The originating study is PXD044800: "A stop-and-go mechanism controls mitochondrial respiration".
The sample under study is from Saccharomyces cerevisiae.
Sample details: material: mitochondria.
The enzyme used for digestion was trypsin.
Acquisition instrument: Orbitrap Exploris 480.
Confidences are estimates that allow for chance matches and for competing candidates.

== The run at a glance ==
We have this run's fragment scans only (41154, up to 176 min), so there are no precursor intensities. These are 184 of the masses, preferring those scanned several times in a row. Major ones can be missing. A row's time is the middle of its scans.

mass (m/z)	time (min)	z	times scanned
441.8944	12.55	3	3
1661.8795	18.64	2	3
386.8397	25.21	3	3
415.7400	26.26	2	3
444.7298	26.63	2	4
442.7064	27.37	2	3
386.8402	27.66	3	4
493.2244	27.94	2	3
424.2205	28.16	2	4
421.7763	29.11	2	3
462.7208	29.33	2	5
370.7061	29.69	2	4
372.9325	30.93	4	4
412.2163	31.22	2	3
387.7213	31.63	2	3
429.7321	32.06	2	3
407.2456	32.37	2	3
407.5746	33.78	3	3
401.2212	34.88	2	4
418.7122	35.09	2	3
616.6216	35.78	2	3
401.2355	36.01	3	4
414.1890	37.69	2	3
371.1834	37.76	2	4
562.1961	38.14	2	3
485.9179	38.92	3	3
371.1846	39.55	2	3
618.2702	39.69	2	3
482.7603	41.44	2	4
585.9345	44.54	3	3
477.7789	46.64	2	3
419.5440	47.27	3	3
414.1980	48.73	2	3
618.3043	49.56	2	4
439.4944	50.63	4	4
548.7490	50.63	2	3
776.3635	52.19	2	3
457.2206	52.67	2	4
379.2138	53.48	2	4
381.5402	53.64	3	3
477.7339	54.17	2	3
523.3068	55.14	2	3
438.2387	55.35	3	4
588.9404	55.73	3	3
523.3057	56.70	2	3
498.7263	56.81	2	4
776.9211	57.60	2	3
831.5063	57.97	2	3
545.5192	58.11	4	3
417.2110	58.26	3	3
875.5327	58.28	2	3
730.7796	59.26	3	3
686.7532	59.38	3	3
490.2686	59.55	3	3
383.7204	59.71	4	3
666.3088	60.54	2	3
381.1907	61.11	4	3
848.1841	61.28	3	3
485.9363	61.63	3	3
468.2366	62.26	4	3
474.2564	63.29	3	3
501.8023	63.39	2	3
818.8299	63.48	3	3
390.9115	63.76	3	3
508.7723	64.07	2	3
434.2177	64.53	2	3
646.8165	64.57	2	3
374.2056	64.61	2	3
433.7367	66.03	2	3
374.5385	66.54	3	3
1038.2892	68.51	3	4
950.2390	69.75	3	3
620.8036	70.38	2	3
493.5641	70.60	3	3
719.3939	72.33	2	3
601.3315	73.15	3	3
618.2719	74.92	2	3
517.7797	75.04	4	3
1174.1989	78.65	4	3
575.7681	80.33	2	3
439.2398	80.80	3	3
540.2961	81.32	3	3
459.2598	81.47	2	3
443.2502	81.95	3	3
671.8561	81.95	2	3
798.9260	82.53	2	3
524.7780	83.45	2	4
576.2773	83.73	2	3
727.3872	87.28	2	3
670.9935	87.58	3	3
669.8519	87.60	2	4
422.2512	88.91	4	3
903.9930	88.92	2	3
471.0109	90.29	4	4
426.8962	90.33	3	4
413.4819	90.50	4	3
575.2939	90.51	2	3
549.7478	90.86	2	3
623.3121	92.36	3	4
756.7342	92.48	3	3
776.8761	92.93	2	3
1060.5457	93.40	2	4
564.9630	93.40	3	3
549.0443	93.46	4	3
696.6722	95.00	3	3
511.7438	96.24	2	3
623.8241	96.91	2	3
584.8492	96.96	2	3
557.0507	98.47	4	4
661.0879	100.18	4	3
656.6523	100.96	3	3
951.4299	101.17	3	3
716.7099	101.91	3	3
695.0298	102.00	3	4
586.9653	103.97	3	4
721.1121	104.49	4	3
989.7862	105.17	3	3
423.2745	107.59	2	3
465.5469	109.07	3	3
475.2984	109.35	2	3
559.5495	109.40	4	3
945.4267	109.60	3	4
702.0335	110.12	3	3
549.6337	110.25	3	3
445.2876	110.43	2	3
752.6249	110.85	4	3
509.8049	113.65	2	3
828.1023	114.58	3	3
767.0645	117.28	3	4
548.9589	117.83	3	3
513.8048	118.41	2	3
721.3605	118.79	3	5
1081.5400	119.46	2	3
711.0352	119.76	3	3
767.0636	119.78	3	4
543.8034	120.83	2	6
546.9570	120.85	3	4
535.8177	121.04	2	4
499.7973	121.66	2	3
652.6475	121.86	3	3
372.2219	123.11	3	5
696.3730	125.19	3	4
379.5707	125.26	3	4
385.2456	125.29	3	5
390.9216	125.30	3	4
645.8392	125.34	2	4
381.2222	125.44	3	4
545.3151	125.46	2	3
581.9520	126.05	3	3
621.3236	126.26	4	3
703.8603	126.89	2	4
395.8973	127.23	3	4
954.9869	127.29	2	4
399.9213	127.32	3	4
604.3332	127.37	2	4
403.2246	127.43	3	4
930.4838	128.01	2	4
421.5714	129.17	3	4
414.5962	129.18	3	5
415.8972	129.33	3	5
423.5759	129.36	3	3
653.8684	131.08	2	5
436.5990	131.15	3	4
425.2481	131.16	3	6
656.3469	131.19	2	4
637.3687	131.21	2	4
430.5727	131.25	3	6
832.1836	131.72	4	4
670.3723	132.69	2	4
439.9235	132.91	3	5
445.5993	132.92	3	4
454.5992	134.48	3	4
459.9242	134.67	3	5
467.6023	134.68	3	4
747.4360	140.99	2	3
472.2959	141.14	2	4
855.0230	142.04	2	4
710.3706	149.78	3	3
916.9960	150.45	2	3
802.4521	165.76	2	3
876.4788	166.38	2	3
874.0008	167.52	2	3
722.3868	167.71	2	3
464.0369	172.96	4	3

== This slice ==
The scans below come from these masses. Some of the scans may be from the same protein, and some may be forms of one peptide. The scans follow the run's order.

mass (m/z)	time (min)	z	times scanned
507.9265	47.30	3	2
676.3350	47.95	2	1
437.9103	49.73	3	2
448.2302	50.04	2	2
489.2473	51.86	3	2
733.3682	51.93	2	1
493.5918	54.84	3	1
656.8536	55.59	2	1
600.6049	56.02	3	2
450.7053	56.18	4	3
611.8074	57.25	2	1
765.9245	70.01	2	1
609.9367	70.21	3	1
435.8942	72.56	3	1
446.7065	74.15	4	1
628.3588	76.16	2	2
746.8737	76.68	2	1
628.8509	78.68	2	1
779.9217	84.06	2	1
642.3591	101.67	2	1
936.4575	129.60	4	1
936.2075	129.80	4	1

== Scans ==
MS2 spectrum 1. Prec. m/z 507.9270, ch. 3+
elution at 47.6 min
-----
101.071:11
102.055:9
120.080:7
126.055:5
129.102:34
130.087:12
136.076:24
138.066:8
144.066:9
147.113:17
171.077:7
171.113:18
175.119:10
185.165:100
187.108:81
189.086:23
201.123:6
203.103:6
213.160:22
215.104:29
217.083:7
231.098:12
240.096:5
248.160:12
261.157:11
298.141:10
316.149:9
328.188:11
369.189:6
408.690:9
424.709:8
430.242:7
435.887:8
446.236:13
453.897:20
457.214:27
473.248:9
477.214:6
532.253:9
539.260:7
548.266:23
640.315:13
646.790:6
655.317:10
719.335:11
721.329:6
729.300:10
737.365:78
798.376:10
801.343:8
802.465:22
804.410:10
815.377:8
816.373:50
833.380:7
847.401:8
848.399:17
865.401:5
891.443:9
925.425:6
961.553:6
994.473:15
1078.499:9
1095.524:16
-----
Top candidate: LVDVTEQPH(+57.02)ANNK - 90%
Annotation:
immonium Q	101.071
immonium E	102.055
y1-H2O	129.102
y1-NH3	130.087
y1	147.113
a2	185.165
b2	213.160
y2	261.157
internal-DVT-H2O	298.141
internal-DVT	316.149
b3	328.188
y6 2+	369.189
y7-NH3 2+	424.709
y4	446.236
y9-H2O 2+	539.260
y9 2+	548.266
y5	640.315
y11-NH3 2+	646.790
y11 2+	655.317
y6	737.365
y7-NH3	848.399
y8	994.473
y9-NH3	1078.499
y9	1095.524

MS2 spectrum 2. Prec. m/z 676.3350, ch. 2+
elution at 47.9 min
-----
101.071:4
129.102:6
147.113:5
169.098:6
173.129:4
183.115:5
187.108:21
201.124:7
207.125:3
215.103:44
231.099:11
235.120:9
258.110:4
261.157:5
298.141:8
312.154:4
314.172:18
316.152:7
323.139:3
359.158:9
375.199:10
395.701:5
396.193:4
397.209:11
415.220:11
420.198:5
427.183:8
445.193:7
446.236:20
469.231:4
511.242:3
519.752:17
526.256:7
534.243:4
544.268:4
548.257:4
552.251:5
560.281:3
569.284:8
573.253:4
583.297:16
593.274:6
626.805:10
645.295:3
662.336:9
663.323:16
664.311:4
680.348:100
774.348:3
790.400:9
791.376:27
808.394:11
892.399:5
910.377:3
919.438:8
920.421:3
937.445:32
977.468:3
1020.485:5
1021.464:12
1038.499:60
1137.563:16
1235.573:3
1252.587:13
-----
Against scan 1, the neutral mass is about 170.10 Da lighter. Shared peaks include scan 1's y1, y2 and y4.
Top candidate: VDVTEQPHANNK - 99%
Annotation:
immonium Q	101.071
y1-H2O	129.102
y1	147.113
internal-VT-CO	173.129
internal-VT-H2O	183.115
a2	187.108
internal-VT	201.124
internal-PH-CO	207.125
b2	215.103
internal-TE	231.099
internal-PH	235.120
internal-EQ	258.110
y2	261.157
internal-DVT-H2O	298.141
b3	314.172
internal-DVT	316.152
internal-TEQ	359.158
y3	375.199
y7-NH3 2+	396.193
b4-H2O	397.209
b4	415.220
internal-PHAN	420.198
internal-DVTE	445.193
y4	446.236
y8 2+	469.231
y9-NH3 2+	511.242
y9 2+	519.752
b5-H2O	526.256
internal-PHANN	534.243
b5	544.268
y10-H2O 2+	560.281
y10 2+	569.284
y5	583.297
y11 2+	626.805
y6-NH3	663.323
y6	680.348
y7-NH3	791.376
y8-H2O	919.438
y8-NH3	920.421
y8	937.445
b9	977.468
y9-H2O	1020.485
y9-NH3	1021.464
y9	1038.499
y10	1137.563
y11-NH3	1235.573
y11	1252.587

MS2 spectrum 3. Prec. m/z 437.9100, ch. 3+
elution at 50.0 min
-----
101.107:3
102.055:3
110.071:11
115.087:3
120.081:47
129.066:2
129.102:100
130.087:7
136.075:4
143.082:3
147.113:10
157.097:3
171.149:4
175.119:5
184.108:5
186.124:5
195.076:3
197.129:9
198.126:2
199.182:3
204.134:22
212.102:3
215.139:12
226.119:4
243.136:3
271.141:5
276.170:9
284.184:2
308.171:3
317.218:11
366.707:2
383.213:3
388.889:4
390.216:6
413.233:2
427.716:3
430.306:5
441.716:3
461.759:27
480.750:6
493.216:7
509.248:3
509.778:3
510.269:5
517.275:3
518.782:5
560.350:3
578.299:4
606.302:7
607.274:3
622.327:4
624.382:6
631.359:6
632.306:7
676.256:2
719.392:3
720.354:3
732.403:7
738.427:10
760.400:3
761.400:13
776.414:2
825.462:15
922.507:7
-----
Top candidate: FKNPSNGHIIGK - 99%
Annotation:
immonium K	101.107
immonium H	110.071
immonium F	120.081
y1-H2O	129.102
y1-NH3	130.087
y1	147.113
internal-NP-CO	184.108
y2-H2O	186.124
y2	204.134
internal-NP	212.102
b2	276.170
y5 2+	284.184
internal-GHI	308.171
y3	317.218
y11 3+	388.889
b3	390.216
y8 2+	413.233
y4	430.306
b8 2+	441.716
y9 2+	461.759
internal-PSNGH	493.216
y10-H2O 2+	509.778
y10-NH3 2+	510.269
y10 2+	518.782
internal-PSNGHI	606.302
y6	624.382
y7	738.427
y8	825.462
y9	922.507

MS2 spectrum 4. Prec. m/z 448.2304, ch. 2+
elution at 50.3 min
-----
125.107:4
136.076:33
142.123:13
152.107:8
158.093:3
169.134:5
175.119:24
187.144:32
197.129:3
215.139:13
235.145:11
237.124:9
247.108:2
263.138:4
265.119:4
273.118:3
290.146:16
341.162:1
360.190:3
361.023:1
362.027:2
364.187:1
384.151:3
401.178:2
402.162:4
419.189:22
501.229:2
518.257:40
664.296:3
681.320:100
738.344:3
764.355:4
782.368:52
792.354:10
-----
Top candidate: LTYVEDR - 99%
Annotation:
immonium Y	136.076
y1-NH3	158.093
y1	175.119
a2	187.144
b2-H2O	197.129
b2	215.139
internal-YV-CO	235.145
internal-TY-CO	237.124
internal-TY-H2O	247.108
internal-YV	263.138
internal-TY	265.119
y2-NH3	273.118
y2	290.146
y5 2+	341.162
b3-H2O	360.190
internal-TYV	364.187
y3-H2O	401.178
y3-NH3	402.162
y3	419.189
y4-NH3	501.229
y4	518.257
y5-NH3	664.296
y5	681.320
y6-H2O	764.355
y6	782.368

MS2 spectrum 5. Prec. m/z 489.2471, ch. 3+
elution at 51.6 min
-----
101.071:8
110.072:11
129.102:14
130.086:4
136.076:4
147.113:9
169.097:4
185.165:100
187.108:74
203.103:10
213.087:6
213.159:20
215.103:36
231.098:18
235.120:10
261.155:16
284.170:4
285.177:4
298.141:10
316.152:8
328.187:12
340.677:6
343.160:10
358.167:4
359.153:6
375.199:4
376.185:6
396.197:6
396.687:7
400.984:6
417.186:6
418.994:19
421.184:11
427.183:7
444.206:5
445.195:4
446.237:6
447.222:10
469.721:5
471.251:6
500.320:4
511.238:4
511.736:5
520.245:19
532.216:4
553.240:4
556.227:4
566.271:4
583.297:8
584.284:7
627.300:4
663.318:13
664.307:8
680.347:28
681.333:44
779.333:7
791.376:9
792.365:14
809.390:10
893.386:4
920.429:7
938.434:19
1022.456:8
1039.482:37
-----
Against scan 1, the neutral mass is about 56.04 Da lighter. Recurring here: that scan's b2, b3, y1 and y2. Shifted by that mass, divided by the ion's charge: scan 1's y5 to 584.284, y6 to 681.333, y8 to 938.434, y9 to 1039.482, y9 2+ to 520.245.
Top candidate: LVDVTEQPHAN(+0.98)NK - 85%; LVDVTEQ(+0.98)PHANNK - 5%
The fragments leave the site open.
Annotation under the best match:
immonium Q	101.071
immonium H	110.072
y1-H2O	129.102
y1-NH3	130.086
y1	147.113
a2	185.165
internal-VD-CO	187.108
internal-TE-CO	203.103
internal-TE-H2O	213.087
b2	213.159
internal-VD	215.103
internal-TE	231.098
internal-PH	235.120
y2	261.155
internal-DVT-H2O	298.141
internal-DVT	316.152
b3	328.187
y3-NH3	359.153
y3	376.185
y7-NH3 2+	396.687
internal-PHAN(+0.98)	421.184
internal-DVTE	445.195
y4	447.222
y8 2+	469.721
y9-H2O 2+	511.238
y9-NH3 2+	511.736
y9 2+	520.245
y5	584.284
y11 2+	627.300
y6-NH3	664.307
y6	681.333
y7-NH3	792.365
y7	809.390
y8-H2O	920.429
y8	938.434
y9-NH3	1022.456
y9	1039.482

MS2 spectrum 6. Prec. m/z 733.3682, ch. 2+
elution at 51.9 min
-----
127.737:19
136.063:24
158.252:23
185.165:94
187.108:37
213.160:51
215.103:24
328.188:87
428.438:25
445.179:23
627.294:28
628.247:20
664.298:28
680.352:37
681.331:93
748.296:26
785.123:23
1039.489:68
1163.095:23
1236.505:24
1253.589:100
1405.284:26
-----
Top candidate: LVDVTEQ(+0.98)PHANNK - 40%; LVDVTEQPHANN(+0.98)K - 25%
The fragments leave the site open.
Annotation under the best match:
a2	185.165
internal-VD-CO	187.108
b2	213.160
internal-VD	215.103
b3	328.188
y11 2+	627.294
y6	680.352
y9	1039.489
y11	1253.589

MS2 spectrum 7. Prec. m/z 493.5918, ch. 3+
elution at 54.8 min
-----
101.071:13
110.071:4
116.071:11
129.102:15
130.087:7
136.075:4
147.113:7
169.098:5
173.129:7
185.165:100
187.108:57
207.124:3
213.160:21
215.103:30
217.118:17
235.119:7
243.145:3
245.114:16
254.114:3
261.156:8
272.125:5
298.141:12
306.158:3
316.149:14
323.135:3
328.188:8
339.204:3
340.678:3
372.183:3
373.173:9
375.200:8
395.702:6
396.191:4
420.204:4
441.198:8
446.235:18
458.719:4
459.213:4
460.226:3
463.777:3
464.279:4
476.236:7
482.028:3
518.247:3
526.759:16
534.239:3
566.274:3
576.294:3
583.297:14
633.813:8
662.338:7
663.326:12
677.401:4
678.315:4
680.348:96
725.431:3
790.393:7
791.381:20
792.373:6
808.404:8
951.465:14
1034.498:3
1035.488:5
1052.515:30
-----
Compared with scan 1, the neutral mass is about 43.01 Da lighter. The peaks in common include that scan's b2, b3, y1, y2 and y4. Shifted by that mass, divided by the ion's charge: scan 1's y8 to 951.465, y9 to 1052.515, y9 2+ to 526.759, y11 2+ to 633.813.
Top candidate: LVDVTE(+14.02)QPHANNK - 90%
Annotation:
immonium Q	101.071
immonium H	110.071
y1-H2O	129.102
y1-NH3	130.087
y1	147.113
a2	185.165
internal-VD-CO	187.108
internal-PH-CO	207.124
b2	213.160
internal-VD	215.103
internal-TE(+14.02)-CO	217.118
internal-PH	235.119
y2-H2O	243.145
internal-TE(+14.02)	245.114
internal-E(+14.02)Q-H2O	254.114
y2	261.156
internal-E(+14.02)Q	272.125
internal-DVT-H2O	298.141
internal-PHA	306.158
internal-DVT	316.149
b3	328.188
y6 2+	340.678
internal-TE(+14.02)Q	373.173
y3	375.200
y7-NH3 2+	396.191
y4	446.235
y8 2+	476.236
y9-NH3 2+	518.247
y9 2+	526.759
internal-PHANN	534.239
y5-NH3	566.274
y10 2+	576.294
y5	583.297
y11 2+	633.813
y6-NH3	663.326
y6	680.348
y7-NH3	791.381
y7	808.404
y8	951.465
y9-H2O	1034.498
y9-NH3	1035.488
y9	1052.515

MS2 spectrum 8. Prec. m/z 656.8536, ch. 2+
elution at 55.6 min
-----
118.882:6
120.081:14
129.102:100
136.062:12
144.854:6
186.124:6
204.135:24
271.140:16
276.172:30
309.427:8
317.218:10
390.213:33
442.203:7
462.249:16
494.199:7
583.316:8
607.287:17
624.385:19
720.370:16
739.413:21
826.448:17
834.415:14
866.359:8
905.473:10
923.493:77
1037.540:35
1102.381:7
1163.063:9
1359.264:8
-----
Against scan 3, this peptide measures about 0.98 Da heavier. The peaks in common include that scan's b2, b3, y2, y3 and y6. Moved by the same mass, divided by the ion's charge: that scan's b8 2+ to 442.203, y7 to 739.413, y8 to 826.448, y9 to 923.493, y9 2+ to 462.249.
Top candidate: FKNPSN(+0.98)GHIIGK - 98%
Annotation:
immonium F	120.081
y1-H2O	129.102
y2-H2O	186.124
y2	204.135
b2	276.172
y3	317.218
b3	390.213
b8 2+	442.203
y9 2+	462.249
internal-PSN(+0.98)GH	494.199
y11 2+	583.316
internal-PSN(+0.98)GHI	607.287
y6	624.385
y7	739.413
y8	826.448
y9-H2O	905.473
y9	923.493
y10	1037.540

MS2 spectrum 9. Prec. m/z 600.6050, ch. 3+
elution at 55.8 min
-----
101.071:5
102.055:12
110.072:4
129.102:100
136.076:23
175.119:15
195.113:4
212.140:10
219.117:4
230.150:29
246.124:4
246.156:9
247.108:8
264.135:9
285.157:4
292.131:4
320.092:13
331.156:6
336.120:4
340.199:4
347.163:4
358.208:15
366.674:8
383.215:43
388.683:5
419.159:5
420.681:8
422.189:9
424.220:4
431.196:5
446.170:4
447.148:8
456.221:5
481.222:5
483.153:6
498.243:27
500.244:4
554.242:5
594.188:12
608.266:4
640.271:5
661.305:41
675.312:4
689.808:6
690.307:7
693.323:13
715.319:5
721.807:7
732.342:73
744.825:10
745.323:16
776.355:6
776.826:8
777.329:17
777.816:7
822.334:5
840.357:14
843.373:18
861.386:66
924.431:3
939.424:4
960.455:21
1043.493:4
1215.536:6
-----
Top candidate: TKQYGDM(+15.99)VEAYDHAR - 99%
Annotation:
immonium Q	101.071
immonium E	102.055
immonium H	110.072
immonium Y	136.076
y1	175.119
b2-H2O	212.140
b2	230.150
y2	246.156
internal-QY-CO	264.135
internal-QY	292.131
internal-GDM(+15.99)	320.092
y5 2+	331.156
internal-YGD	336.120
b3-H2O	340.199
b6 2+	347.163
b3	358.208
y6 2+	366.674
y3	383.215
internal-GDM(+15.99)V	419.159
b7 2+	420.681
y7-H2O 2+	422.189
y7 2+	431.196
internal-YGDM(+15.99)	483.153
y4	498.243
y9 2+	554.242
y11 2+	640.271
y5	661.305
b6-H2O	675.312
y12-CH4SO 2+	689.808
y12-CH4SO 2+ iso1	690.307
b6	693.323
y6-NH3	715.319
y12 2+	721.807
y6	732.342
b7-CH4SO	776.355
y13-H2O 2+	776.826
b7	840.357
y7-H2O	843.373
y7	861.386
b8	939.424
y8	960.455
y9-CH4SO	1043.493
y11-CH4SO	1215.536

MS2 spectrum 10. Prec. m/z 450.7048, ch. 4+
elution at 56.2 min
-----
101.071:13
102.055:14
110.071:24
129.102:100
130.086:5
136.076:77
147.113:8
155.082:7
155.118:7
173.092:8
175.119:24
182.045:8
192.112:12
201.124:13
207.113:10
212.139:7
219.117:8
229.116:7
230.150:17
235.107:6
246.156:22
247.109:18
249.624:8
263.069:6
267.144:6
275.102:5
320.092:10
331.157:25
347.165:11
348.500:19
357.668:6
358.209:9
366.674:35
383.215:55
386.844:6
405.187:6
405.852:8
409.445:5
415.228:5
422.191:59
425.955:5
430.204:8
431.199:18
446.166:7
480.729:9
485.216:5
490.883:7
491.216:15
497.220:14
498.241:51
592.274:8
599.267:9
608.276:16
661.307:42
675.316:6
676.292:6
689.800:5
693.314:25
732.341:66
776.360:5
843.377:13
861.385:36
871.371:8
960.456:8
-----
The same neutral mass as scan 9, at another charge and at about the same time. The peaks in common include that scan's y4, y5, y5 2+, y6, y6 2+, y7, y7 2+ and y8.
Top candidate: TKQYGDM(+15.99)VEAYDHAR - 99%
Annotation:
immonium Q	101.071
immonium E	102.055
immonium H	110.071
immonium Y	136.076
y1	175.119
y3 2+	192.112
internal-VE-CO	201.124
internal-AY-CO	207.113
b2-H2O	212.139
internal-M(+15.99)V-CO	219.117
internal-VE	229.116
b2	230.150
internal-AY	235.107
y2	246.156
internal-M(+15.99)V	247.109
y4 2+	249.624
internal-DM(+15.99)	263.069
internal-GDM(+15.99)	320.092
y5 2+	331.157
b6 2+	347.165
y6-H2O 2+	357.668
b3	358.209
y6 2+	366.674
y3	383.215
y7-H2O 2+	422.191
y7 2+	431.199
y8 2+	480.729
y4	498.241
y5	661.307
b6-H2O	675.316
b6-NH3	676.292
b6	693.314
y6	732.341
b7-CH4SO	776.360
y7-H2O	843.377
y7	861.385
y8	960.456

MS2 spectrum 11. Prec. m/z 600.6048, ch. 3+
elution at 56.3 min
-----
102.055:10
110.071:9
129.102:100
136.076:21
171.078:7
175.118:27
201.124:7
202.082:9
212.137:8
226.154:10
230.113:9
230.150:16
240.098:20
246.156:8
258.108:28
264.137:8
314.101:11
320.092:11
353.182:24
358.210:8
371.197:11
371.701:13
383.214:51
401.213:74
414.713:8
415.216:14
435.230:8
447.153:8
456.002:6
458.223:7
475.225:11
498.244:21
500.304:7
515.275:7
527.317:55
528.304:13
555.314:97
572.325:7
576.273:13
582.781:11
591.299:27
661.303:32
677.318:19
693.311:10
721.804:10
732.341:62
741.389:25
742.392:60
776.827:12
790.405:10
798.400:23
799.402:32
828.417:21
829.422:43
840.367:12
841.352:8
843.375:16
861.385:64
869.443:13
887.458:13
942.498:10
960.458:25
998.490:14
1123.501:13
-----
Same precursor as scan 9. Recurring here: that scan's y2, y3, y4, y5, y6, y7, y8 and y12 2+.
Top candidate: TKQYGDM(+15.99)VEAYDHAR - 99%
Annotation:
immonium E	102.055
immonium H	110.071
immonium Y	136.076
y1	175.118
b2-H2O	212.137
b2	230.150
y2	246.156
internal-GDM(+15.99)	320.092
b3	358.210
y3	383.214
y4	498.244
y5	661.303
b6	693.311
y12 2+	721.804
y6	732.341
y13-H2O 2+	776.827
b7	840.367
y7-H2O	843.375
y7	861.385
y8	960.458

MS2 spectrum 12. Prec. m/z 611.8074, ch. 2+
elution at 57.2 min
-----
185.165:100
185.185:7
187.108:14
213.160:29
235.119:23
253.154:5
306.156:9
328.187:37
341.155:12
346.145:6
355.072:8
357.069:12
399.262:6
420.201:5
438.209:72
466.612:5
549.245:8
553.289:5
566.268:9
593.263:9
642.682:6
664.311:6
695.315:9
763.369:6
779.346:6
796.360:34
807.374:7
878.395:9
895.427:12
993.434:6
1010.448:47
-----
Compared with scan 1, the neutral mass is about 299.16 Da lighter. The peaks in common include that scan's b2 and b3. Shifted by that mass: that scan's y5 to 341.155 (y3 here), y6 to 438.209 (y4 here), y8 to 695.315 (y6 here), y9 to 796.360 (y7 here).
Top candidate: LVDVTEQPHAN - 99%
Annotation:
a2	185.165
b2	213.160
internal-PH	235.119
internal-PHA	306.156
b3	328.187
y3	341.155
y4-H2O	420.201
y4	438.209
y5-NH3	549.245
y5	566.268
y6	695.315
y7	796.360
y8-NH3	878.395
y8	895.427
y9-NH3	993.434
y9	1010.448

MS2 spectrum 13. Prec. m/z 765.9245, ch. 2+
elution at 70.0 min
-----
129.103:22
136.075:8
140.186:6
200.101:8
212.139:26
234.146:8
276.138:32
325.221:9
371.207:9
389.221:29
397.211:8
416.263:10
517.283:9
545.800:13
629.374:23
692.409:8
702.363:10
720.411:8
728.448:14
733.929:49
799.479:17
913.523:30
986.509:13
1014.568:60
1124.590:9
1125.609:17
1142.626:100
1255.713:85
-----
Top candidate: M(+15.99)KIQTNAVNVLQR - 99%
Annotation:
b2-CH4SO	212.139
b2	276.138
b3-CH4SO	325.221
b3-H2O	371.207
b3	389.221
y3	416.263
b4	517.283
y5	629.374
y12 2+	692.409
y6	728.448
p-CH4SO 2+	733.929
y7	799.479
y8	913.523
y9	1014.568
y10-NH3	1125.609
y10	1142.626
y11	1255.713

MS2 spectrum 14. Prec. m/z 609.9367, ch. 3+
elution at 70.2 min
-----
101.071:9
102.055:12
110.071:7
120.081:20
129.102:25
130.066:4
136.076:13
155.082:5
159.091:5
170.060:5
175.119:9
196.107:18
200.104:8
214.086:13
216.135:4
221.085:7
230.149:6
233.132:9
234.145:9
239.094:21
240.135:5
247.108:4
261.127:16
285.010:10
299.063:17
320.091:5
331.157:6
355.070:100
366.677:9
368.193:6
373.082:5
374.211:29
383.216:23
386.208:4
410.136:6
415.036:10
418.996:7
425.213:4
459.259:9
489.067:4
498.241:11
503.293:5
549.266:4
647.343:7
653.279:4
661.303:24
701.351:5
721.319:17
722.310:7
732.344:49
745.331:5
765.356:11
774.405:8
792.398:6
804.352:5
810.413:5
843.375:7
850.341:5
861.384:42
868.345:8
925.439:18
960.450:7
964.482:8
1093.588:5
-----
Compared with scan 9, the neutral mass is about 28.00 Da heavier. Recurring here: scan 9's y3, y4, y5, y5 2+, y6, y6 2+, y7 and y8. Moved by the same mass: scan 9's b3 to 386.208, b6 to 721.319, b7 to 868.345.
Top candidate: (+27.99)-TKQYGDM(+15.99)VEAYDHAR - 85%
Annotation:
immonium Q	101.071
a1	102.055
immonium H	110.071
immonium Y	136.076
y1	175.119
a2	230.149
b2-H2O	240.135
internal-GDM(+15.99)	320.091
y5 2+	331.157
y6 2+	366.677
b3-H2O	368.193
y3	383.216
b3	386.208
y4	498.241
b4	549.266
y5	661.303
b6	721.319
y6	732.344
b7-CH4SO	804.352
y7-H2O	843.375
b7-H2O	850.341
y7	861.384
b7	868.345
y8	960.450

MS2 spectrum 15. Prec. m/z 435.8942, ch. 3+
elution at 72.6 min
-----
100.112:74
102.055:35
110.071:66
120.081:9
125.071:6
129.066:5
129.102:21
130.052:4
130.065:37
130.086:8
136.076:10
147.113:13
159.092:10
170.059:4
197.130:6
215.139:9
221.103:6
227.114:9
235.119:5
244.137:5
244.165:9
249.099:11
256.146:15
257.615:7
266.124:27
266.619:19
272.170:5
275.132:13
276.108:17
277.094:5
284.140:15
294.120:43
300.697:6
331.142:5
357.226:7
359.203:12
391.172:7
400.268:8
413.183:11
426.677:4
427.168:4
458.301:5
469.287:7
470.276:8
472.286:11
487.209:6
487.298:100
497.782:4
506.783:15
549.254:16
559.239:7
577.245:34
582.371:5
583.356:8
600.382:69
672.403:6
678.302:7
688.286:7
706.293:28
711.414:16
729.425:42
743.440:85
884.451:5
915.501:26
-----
Top candidate: (+27.99)-QHPWELSRPK - 90%
Annotation:
immonium E	102.055
immonium H	110.071
a1	129.066
y1-H2O	129.102
y1-NH3	130.086
y1	147.113
immonium W	159.092
internal-HP	235.119
y2	244.165
internal-PW-CO	256.146
a2	266.124
b2-H2O	276.108
b2-NH3	277.094
internal-PW	284.140
b2	294.120
y5 2+	300.697
internal-LSR	357.226
b3	391.172
y3	400.268
internal-PWE	413.183
y4-H2O	469.287
y4-NH3	470.276
y4	487.298
y8-H2O 2+	497.782
y8 2+	506.783
a4	549.254
b4-H2O	559.239
b4	577.245
y5-H2O	582.371
y5-NH3	583.356
y5	600.382
a5	678.302
b5-H2O	688.286
b5	706.293
y6-H2O	711.414
y6	729.425
y7	915.501

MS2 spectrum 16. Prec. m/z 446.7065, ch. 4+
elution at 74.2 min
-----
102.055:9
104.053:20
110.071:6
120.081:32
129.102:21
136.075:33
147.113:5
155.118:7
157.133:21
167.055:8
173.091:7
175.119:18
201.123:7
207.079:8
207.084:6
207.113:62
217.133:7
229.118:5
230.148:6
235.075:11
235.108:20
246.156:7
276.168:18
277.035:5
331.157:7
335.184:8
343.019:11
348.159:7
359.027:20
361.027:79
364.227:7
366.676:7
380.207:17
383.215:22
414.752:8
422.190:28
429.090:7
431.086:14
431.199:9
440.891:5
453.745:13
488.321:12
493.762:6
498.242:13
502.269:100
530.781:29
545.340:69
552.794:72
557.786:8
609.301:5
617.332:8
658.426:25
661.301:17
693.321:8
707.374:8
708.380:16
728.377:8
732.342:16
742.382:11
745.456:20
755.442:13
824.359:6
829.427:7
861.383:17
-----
Relative to scan 10, the neutral mass is about 15.99 Da lighter. The peaks in common include scan 10's y3, y4, y5, y5 2+, y6, y6 2+, y7 and y7 2+.
Top candidate: TKQYGDMVEAYDHAR - 99%
Annotation:
immonium E	102.055
immonium M	104.053
immonium H	110.071
immonium Y	136.075
y1	175.119
b2	230.148
y2	246.156
y5 2+	331.157
y6 2+	366.676
y3	383.215
y7-H2O 2+	422.190
y7 2+	431.199
y4	498.242
y5	661.301
b6	693.321
y6	732.342
b7	824.359
y7	861.383

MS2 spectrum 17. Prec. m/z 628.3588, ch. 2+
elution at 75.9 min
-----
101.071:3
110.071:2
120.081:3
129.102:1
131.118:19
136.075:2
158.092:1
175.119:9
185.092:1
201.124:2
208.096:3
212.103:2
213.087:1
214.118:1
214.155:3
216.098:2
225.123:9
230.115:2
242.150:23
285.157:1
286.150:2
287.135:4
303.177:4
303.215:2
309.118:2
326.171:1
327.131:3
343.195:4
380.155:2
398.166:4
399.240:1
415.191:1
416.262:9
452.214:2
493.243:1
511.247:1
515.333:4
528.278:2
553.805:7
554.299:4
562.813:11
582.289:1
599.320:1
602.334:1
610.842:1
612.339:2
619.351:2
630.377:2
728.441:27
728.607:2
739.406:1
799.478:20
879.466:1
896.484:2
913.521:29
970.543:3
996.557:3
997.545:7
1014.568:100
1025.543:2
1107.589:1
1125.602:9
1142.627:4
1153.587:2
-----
Relative to scan 13, the neutral mass is about 275.13 Da lighter. Recurring here: that scan's y3, y6, y7, y8, y9 and y10. Moved by the same mass: that scan's b4 to 242.150 (b2 here).
Top candidate: IQTNAVNVLQR - 99%
Annotation:
immonium Q	101.071
y1-NH3	158.092
y1	175.119
internal-QT-H2O	212.103
internal-VN	214.118
a2	214.155
internal-TN	216.098
b2-NH3	225.123
internal-QT	230.115
b2	242.150
internal-NAV	285.157
y2-NH3	286.150
internal-TNA	287.135
y2	303.177
b3-NH3	326.171
b3	343.195
internal-QTNA	415.191
y3	416.262
b5-NH3	511.247
y4	515.333
b5	528.278
y10-H2O 2+	562.813
p-H2O 2+	619.351
y6	728.441
y7	799.478
y8	913.521
y9-H2O	996.557
y9-NH3	997.545
y9	1014.568
y10-NH3	1125.602
y10	1142.627

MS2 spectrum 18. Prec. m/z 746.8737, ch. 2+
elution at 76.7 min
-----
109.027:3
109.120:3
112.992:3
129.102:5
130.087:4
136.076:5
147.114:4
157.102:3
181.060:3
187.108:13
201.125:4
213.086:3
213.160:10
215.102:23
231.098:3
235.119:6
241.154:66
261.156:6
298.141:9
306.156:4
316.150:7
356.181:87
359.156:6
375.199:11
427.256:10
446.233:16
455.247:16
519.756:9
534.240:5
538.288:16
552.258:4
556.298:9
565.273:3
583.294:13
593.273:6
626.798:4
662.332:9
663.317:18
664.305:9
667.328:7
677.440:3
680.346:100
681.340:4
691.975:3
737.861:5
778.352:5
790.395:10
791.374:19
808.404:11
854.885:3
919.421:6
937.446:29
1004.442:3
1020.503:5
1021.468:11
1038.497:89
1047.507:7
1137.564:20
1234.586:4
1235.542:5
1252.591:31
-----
Compared with scan 1, the neutral mass is about 29.03 Da lighter. The peaks in common include scan 1's y1, y2 and y4.
Top candidate: (+27.99)-LVDVTEQPHANNK - 85%
Annotation:
y1-H2O	129.102
y1-NH3	130.087
y1	147.114
internal-VD-CO	187.108
internal-VT	201.125
internal-TE-H2O	213.086
a2	213.160
internal-VD	215.102
internal-TE	231.098
internal-PH	235.119
b2	241.154
y2	261.156
internal-DVT-H2O	298.141
internal-PHA	306.156
internal-DVT	316.150
b3	356.181
internal-TEQ	359.156
y3	375.199
a4	427.256
y4	446.233
b4	455.247
y9 2+	519.756
internal-PHANN	534.240
b5-H2O	538.288
b5	556.298
y5	583.294
y11 2+	626.798
y6-NH3	663.317
b6-H2O	667.328
y6	680.346
p-H2O 2+	737.861
y7-NH3	791.374
y7	808.404
y8	937.446
y9-NH3	1021.468
y9	1038.497
b9	1047.507
y10	1137.564
y11-H2O	1234.586
y11	1252.591

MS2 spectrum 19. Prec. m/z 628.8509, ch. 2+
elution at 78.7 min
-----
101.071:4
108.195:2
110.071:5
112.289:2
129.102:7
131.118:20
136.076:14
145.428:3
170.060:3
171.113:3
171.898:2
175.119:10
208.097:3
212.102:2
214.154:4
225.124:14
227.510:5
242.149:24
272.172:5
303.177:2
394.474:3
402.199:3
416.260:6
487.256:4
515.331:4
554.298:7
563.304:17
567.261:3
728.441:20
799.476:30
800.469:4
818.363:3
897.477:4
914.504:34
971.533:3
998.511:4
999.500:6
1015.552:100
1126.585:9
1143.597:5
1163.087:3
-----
Relative to scan 17, the neutral mass is about 0.98 Da heavier. The peaks in common include scan 17's b2, y1, y2, y3, y4, y6 and y7. Moved by the same mass: that scan's y8 to 914.504, y9 to 1015.552.
Top candidate: IQTN(+0.98)AVNVLQR - 98%
Annotation:
immonium Q	101.071
internal-AV	171.113
y1	175.119
a2	214.154
b2-NH3	225.124
b2	242.149
y2	303.177
y3	416.260
y4	515.331
y10-H2O 2+	563.304
y6	728.441
y7	799.476
y8-NH3	897.477
y8	914.504
y9	1015.552
y10-NH3	1126.585

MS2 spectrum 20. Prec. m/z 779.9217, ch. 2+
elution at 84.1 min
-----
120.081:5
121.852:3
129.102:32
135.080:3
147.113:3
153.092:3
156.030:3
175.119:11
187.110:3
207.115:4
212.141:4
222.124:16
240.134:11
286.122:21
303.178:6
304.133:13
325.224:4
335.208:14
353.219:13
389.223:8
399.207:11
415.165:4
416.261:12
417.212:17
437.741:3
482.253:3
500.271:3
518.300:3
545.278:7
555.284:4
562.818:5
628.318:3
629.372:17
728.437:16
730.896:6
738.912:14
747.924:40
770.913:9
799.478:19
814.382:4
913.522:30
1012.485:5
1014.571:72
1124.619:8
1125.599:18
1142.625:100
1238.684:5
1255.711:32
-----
Against scan 13, this peptide measures about 27.99 Da heavier. Recurring here: that scan's y3, y5, y6, y7, y8, y9, y10 and y11. Shifted by that mass: that scan's b2 to 304.133, b3 to 417.212, b4 to 545.278.
Top candidate: M(+15.99)K(+27.99)IQTNAVNVLQR - 65%; (+27.99)-M(+15.99)KIQTNAVNVLQR - 20%
The fragments leave the site open.
Annotation under the best match:
y1	175.119
b2-CH4SO	240.134
b2-H2O	286.122
y2	303.178
b2	304.133
b3-CH4SO	353.219
a3	389.223
b3-H2O	399.207
y3	416.261
b3	417.212
b4	545.278
y10-H2O 2+	562.818
b5-H2O	628.318
y5	629.372
y6	728.437
p-CH4SO 2+	747.924
p-H2O 2+	770.913
y7	799.478
b7-NH3	814.382
y8	913.522
y9	1014.571
y10-H2O	1124.619
y10-NH3	1125.599
y10	1142.625
y11-NH3	1238.684
y11	1255.711

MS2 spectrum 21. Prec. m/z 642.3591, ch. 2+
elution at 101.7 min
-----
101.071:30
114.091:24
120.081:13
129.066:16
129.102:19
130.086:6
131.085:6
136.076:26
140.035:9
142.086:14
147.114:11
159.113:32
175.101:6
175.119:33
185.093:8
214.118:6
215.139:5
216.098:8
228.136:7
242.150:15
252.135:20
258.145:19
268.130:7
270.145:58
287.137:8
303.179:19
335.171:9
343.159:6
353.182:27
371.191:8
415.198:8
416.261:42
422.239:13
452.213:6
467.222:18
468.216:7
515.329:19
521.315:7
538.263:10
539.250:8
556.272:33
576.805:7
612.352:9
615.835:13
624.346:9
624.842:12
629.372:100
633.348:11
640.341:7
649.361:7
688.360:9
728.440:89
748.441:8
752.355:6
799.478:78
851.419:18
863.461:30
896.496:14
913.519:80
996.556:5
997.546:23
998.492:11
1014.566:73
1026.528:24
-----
Compared with scan 17, the neutral mass is about 28.00 Da heavier. Recurring here: scan 17's y1, y2, y3, y4, y6, y7, y8 and y9. Moved by the same mass: that scan's b2 to 270.145, b3 to 371.191, b5 to 556.272.
Top candidate: (+27.99)-IQTNAVNVLQR - 75%
Annotation:
immonium Q	101.071
a1	114.091
b1	142.086
y1	175.119
internal-VN	214.118
internal-TN	216.098
a2	242.150
b2-H2O	252.135
b2	270.145
internal-TNA	287.137
y2	303.179
b3-H2O	353.182
b3	371.191
y3	416.261
b4-H2O	467.222
y4	515.329
b5-H2O	538.263
b5-NH3	539.250
b5	556.272
y5	629.372
p-H2O 2+	633.348
y6	728.440
b7-NH3	752.355
y7	799.478
b8-NH3	851.419
y8-NH3	896.496
y8	913.519
y9-H2O	996.556
y9-NH3	997.546
y9	1014.566

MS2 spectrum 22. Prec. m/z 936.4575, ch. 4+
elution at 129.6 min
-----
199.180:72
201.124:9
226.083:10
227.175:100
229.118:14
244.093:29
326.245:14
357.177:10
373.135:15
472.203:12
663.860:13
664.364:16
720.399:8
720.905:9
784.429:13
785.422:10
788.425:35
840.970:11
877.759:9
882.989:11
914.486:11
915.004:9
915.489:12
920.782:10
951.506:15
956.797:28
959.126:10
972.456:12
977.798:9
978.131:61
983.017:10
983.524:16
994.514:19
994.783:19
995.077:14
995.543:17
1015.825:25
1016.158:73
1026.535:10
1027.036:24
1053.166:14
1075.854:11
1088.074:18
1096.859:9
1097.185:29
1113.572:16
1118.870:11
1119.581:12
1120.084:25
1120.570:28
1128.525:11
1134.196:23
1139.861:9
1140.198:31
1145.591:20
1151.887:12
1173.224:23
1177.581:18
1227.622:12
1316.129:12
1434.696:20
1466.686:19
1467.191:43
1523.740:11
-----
Top candidate: ILVENEIGDEN(+0.98)YDWSHM(+15.99)LQIGRPLDGESVIQR - 65%
Annotation:
a2	199.180
internal-VE-CO	201.124
internal-EN-H2O	226.083
b2	227.175
internal-VE	229.118
internal-EN	244.093
b3	326.245
internal-NEI	357.177
internal-ENE	373.135
internal-VENE	472.203
y12 2+	663.860
y12 2+ iso1	664.364
y13 2+	720.399
y13 2+ iso1	720.905
y14 2+	784.429
y7	788.425
y15 2+	840.970
y22 3+	877.759
y16 2+	914.486
y23 3+	920.782
y24 3+	959.126
y25 3+	978.131
y17 2+	983.017
b9	983.524
y26 3+	1015.825
y26 3+ iso1	1016.158
y18 2+	1026.535
y18 2+ iso1	1027.036
y28 3+	1096.859
y28 3+ iso1	1097.185
y10	1113.572
y19 2+	1119.581
y19 2+ iso1	1120.084
y29 3+	1139.861
y29 3+ iso1	1140.198
y22 2+	1316.129
y25 2+	1466.686
y25 2+ iso1	1467.191

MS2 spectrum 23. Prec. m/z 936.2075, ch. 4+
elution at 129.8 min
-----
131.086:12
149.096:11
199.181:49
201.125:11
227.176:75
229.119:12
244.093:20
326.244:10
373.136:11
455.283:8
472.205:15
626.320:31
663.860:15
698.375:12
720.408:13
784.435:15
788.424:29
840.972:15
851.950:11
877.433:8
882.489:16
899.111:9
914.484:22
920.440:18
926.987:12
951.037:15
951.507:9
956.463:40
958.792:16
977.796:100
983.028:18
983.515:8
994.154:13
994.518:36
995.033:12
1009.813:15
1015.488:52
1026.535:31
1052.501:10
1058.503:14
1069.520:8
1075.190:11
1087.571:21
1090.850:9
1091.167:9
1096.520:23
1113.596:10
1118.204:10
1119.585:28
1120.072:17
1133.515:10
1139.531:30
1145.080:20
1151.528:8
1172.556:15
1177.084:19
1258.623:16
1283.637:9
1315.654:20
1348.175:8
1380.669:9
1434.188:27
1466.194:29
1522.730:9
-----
Top candidate: ILVENEIGDENYDWSHM(+15.99)LQIGRPLDGESVIQR - 99%
Annotation:
a2	199.181
internal-VE-CO	201.125
b2	227.176
internal-VE	229.119
internal-EN	244.093
b3	326.244
internal-ENE	373.136
b4	455.283
internal-VENE	472.205
y12 2+	663.860
b6	698.375
y13 2+	720.408
y14 2+	784.435
y7	788.424
y15 2+	840.972
y22 3+	877.433
y16-CH4SO 2+	882.489
y16 2+	914.484
y23 3+	920.440
y24 3+	958.792
y25 3+	977.796
y17 2+	983.028
b9	983.515
y26 3+	1015.488
y18 2+	1026.535
y27 3+	1058.503
y19-CH4SO 2+	1087.571
y28 3+	1096.520
y10	1113.596
y19 2+	1119.585
y29 3+	1139.531
y30 3+	1172.556
y20 2+	1177.084
y21 2+	1258.623
y22-CH4SO 2+	1283.637
y22 2+	1315.654
y25-CH4SO 2+	1434.188
y25 2+	1466.194
y26 2+	1522.730

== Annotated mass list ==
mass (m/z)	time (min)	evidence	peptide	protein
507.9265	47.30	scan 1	LVDVTEQPH(+57.02)ANNK	RSM25
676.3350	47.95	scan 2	VDVTEQPHANNK	RSM25
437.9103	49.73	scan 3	FKNPSNGHIIGK	RSM25
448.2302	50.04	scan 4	LTYVEDR	RSM25
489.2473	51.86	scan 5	LVDVTEQPHAN(+0.98)NK (site uncertain)	RSM25
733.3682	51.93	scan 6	LVDVTEQ(+0.98)PHANNK (only a guess)	RSM25, if the peptide is right
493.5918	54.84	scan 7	LVDVTE(+14.02)QPHANNK	RSM25
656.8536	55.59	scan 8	FKNPSN(+0.98)GHIIGK	RSM25
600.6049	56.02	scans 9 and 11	TKQYGDM(+15.99)VEAYDHAR	RSM25
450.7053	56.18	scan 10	TKQYGDM(+15.99)VEAYDHAR	RSM25
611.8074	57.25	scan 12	LVDVTEQPHAN	RSM25
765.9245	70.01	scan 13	M(+15.99)KIQTNAVNVLQR	RSM25
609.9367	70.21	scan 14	(+27.99)-TKQYGDM(+15.99)VEAYDHAR	RSM25
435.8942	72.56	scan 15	(+27.99)-QHPWELSRPK	RSM25
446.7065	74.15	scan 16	TKQYGDMVEAYDHAR	RSM25
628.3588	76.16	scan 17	IQTNAVNVLQR	RSM25
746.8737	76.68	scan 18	(+27.99)-LVDVTEQPHANNK	RSM25
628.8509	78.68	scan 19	IQTN(+0.98)AVNVLQR	RSM25
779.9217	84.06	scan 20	M(+15.99)K(+27.99)IQTNAVNVLQR (site uncertain)	RSM25
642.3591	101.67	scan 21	(+27.99)-IQTNAVNVLQR (uncertain)	RSM25, if the peptide is right
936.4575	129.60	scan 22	ILVENEIGDEN(+0.98)YDWSHM(+15.99)LQIGRPLDGESVIQR (uncertain)	RSM25, if the peptide is right
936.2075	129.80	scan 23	ILVENEIGDENYDWSHM(+15.99)LQIGRPLDGESVIQR	RSM25

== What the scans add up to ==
- Scans 1, 2, 3, 4, 5, 7, 8, 9, 10, 11, 12, 13, 14, 15, 16, 17, 18, 19, 20 and 23: 10 peptides of Small ribosomal subunit protein mS23 (RSM25, P40496). These scans cover residues 1-13, 48-72, 97-103, 111-152 and 159-173 of its 264 residues. Scans 6, 21 and 22 may belong here too.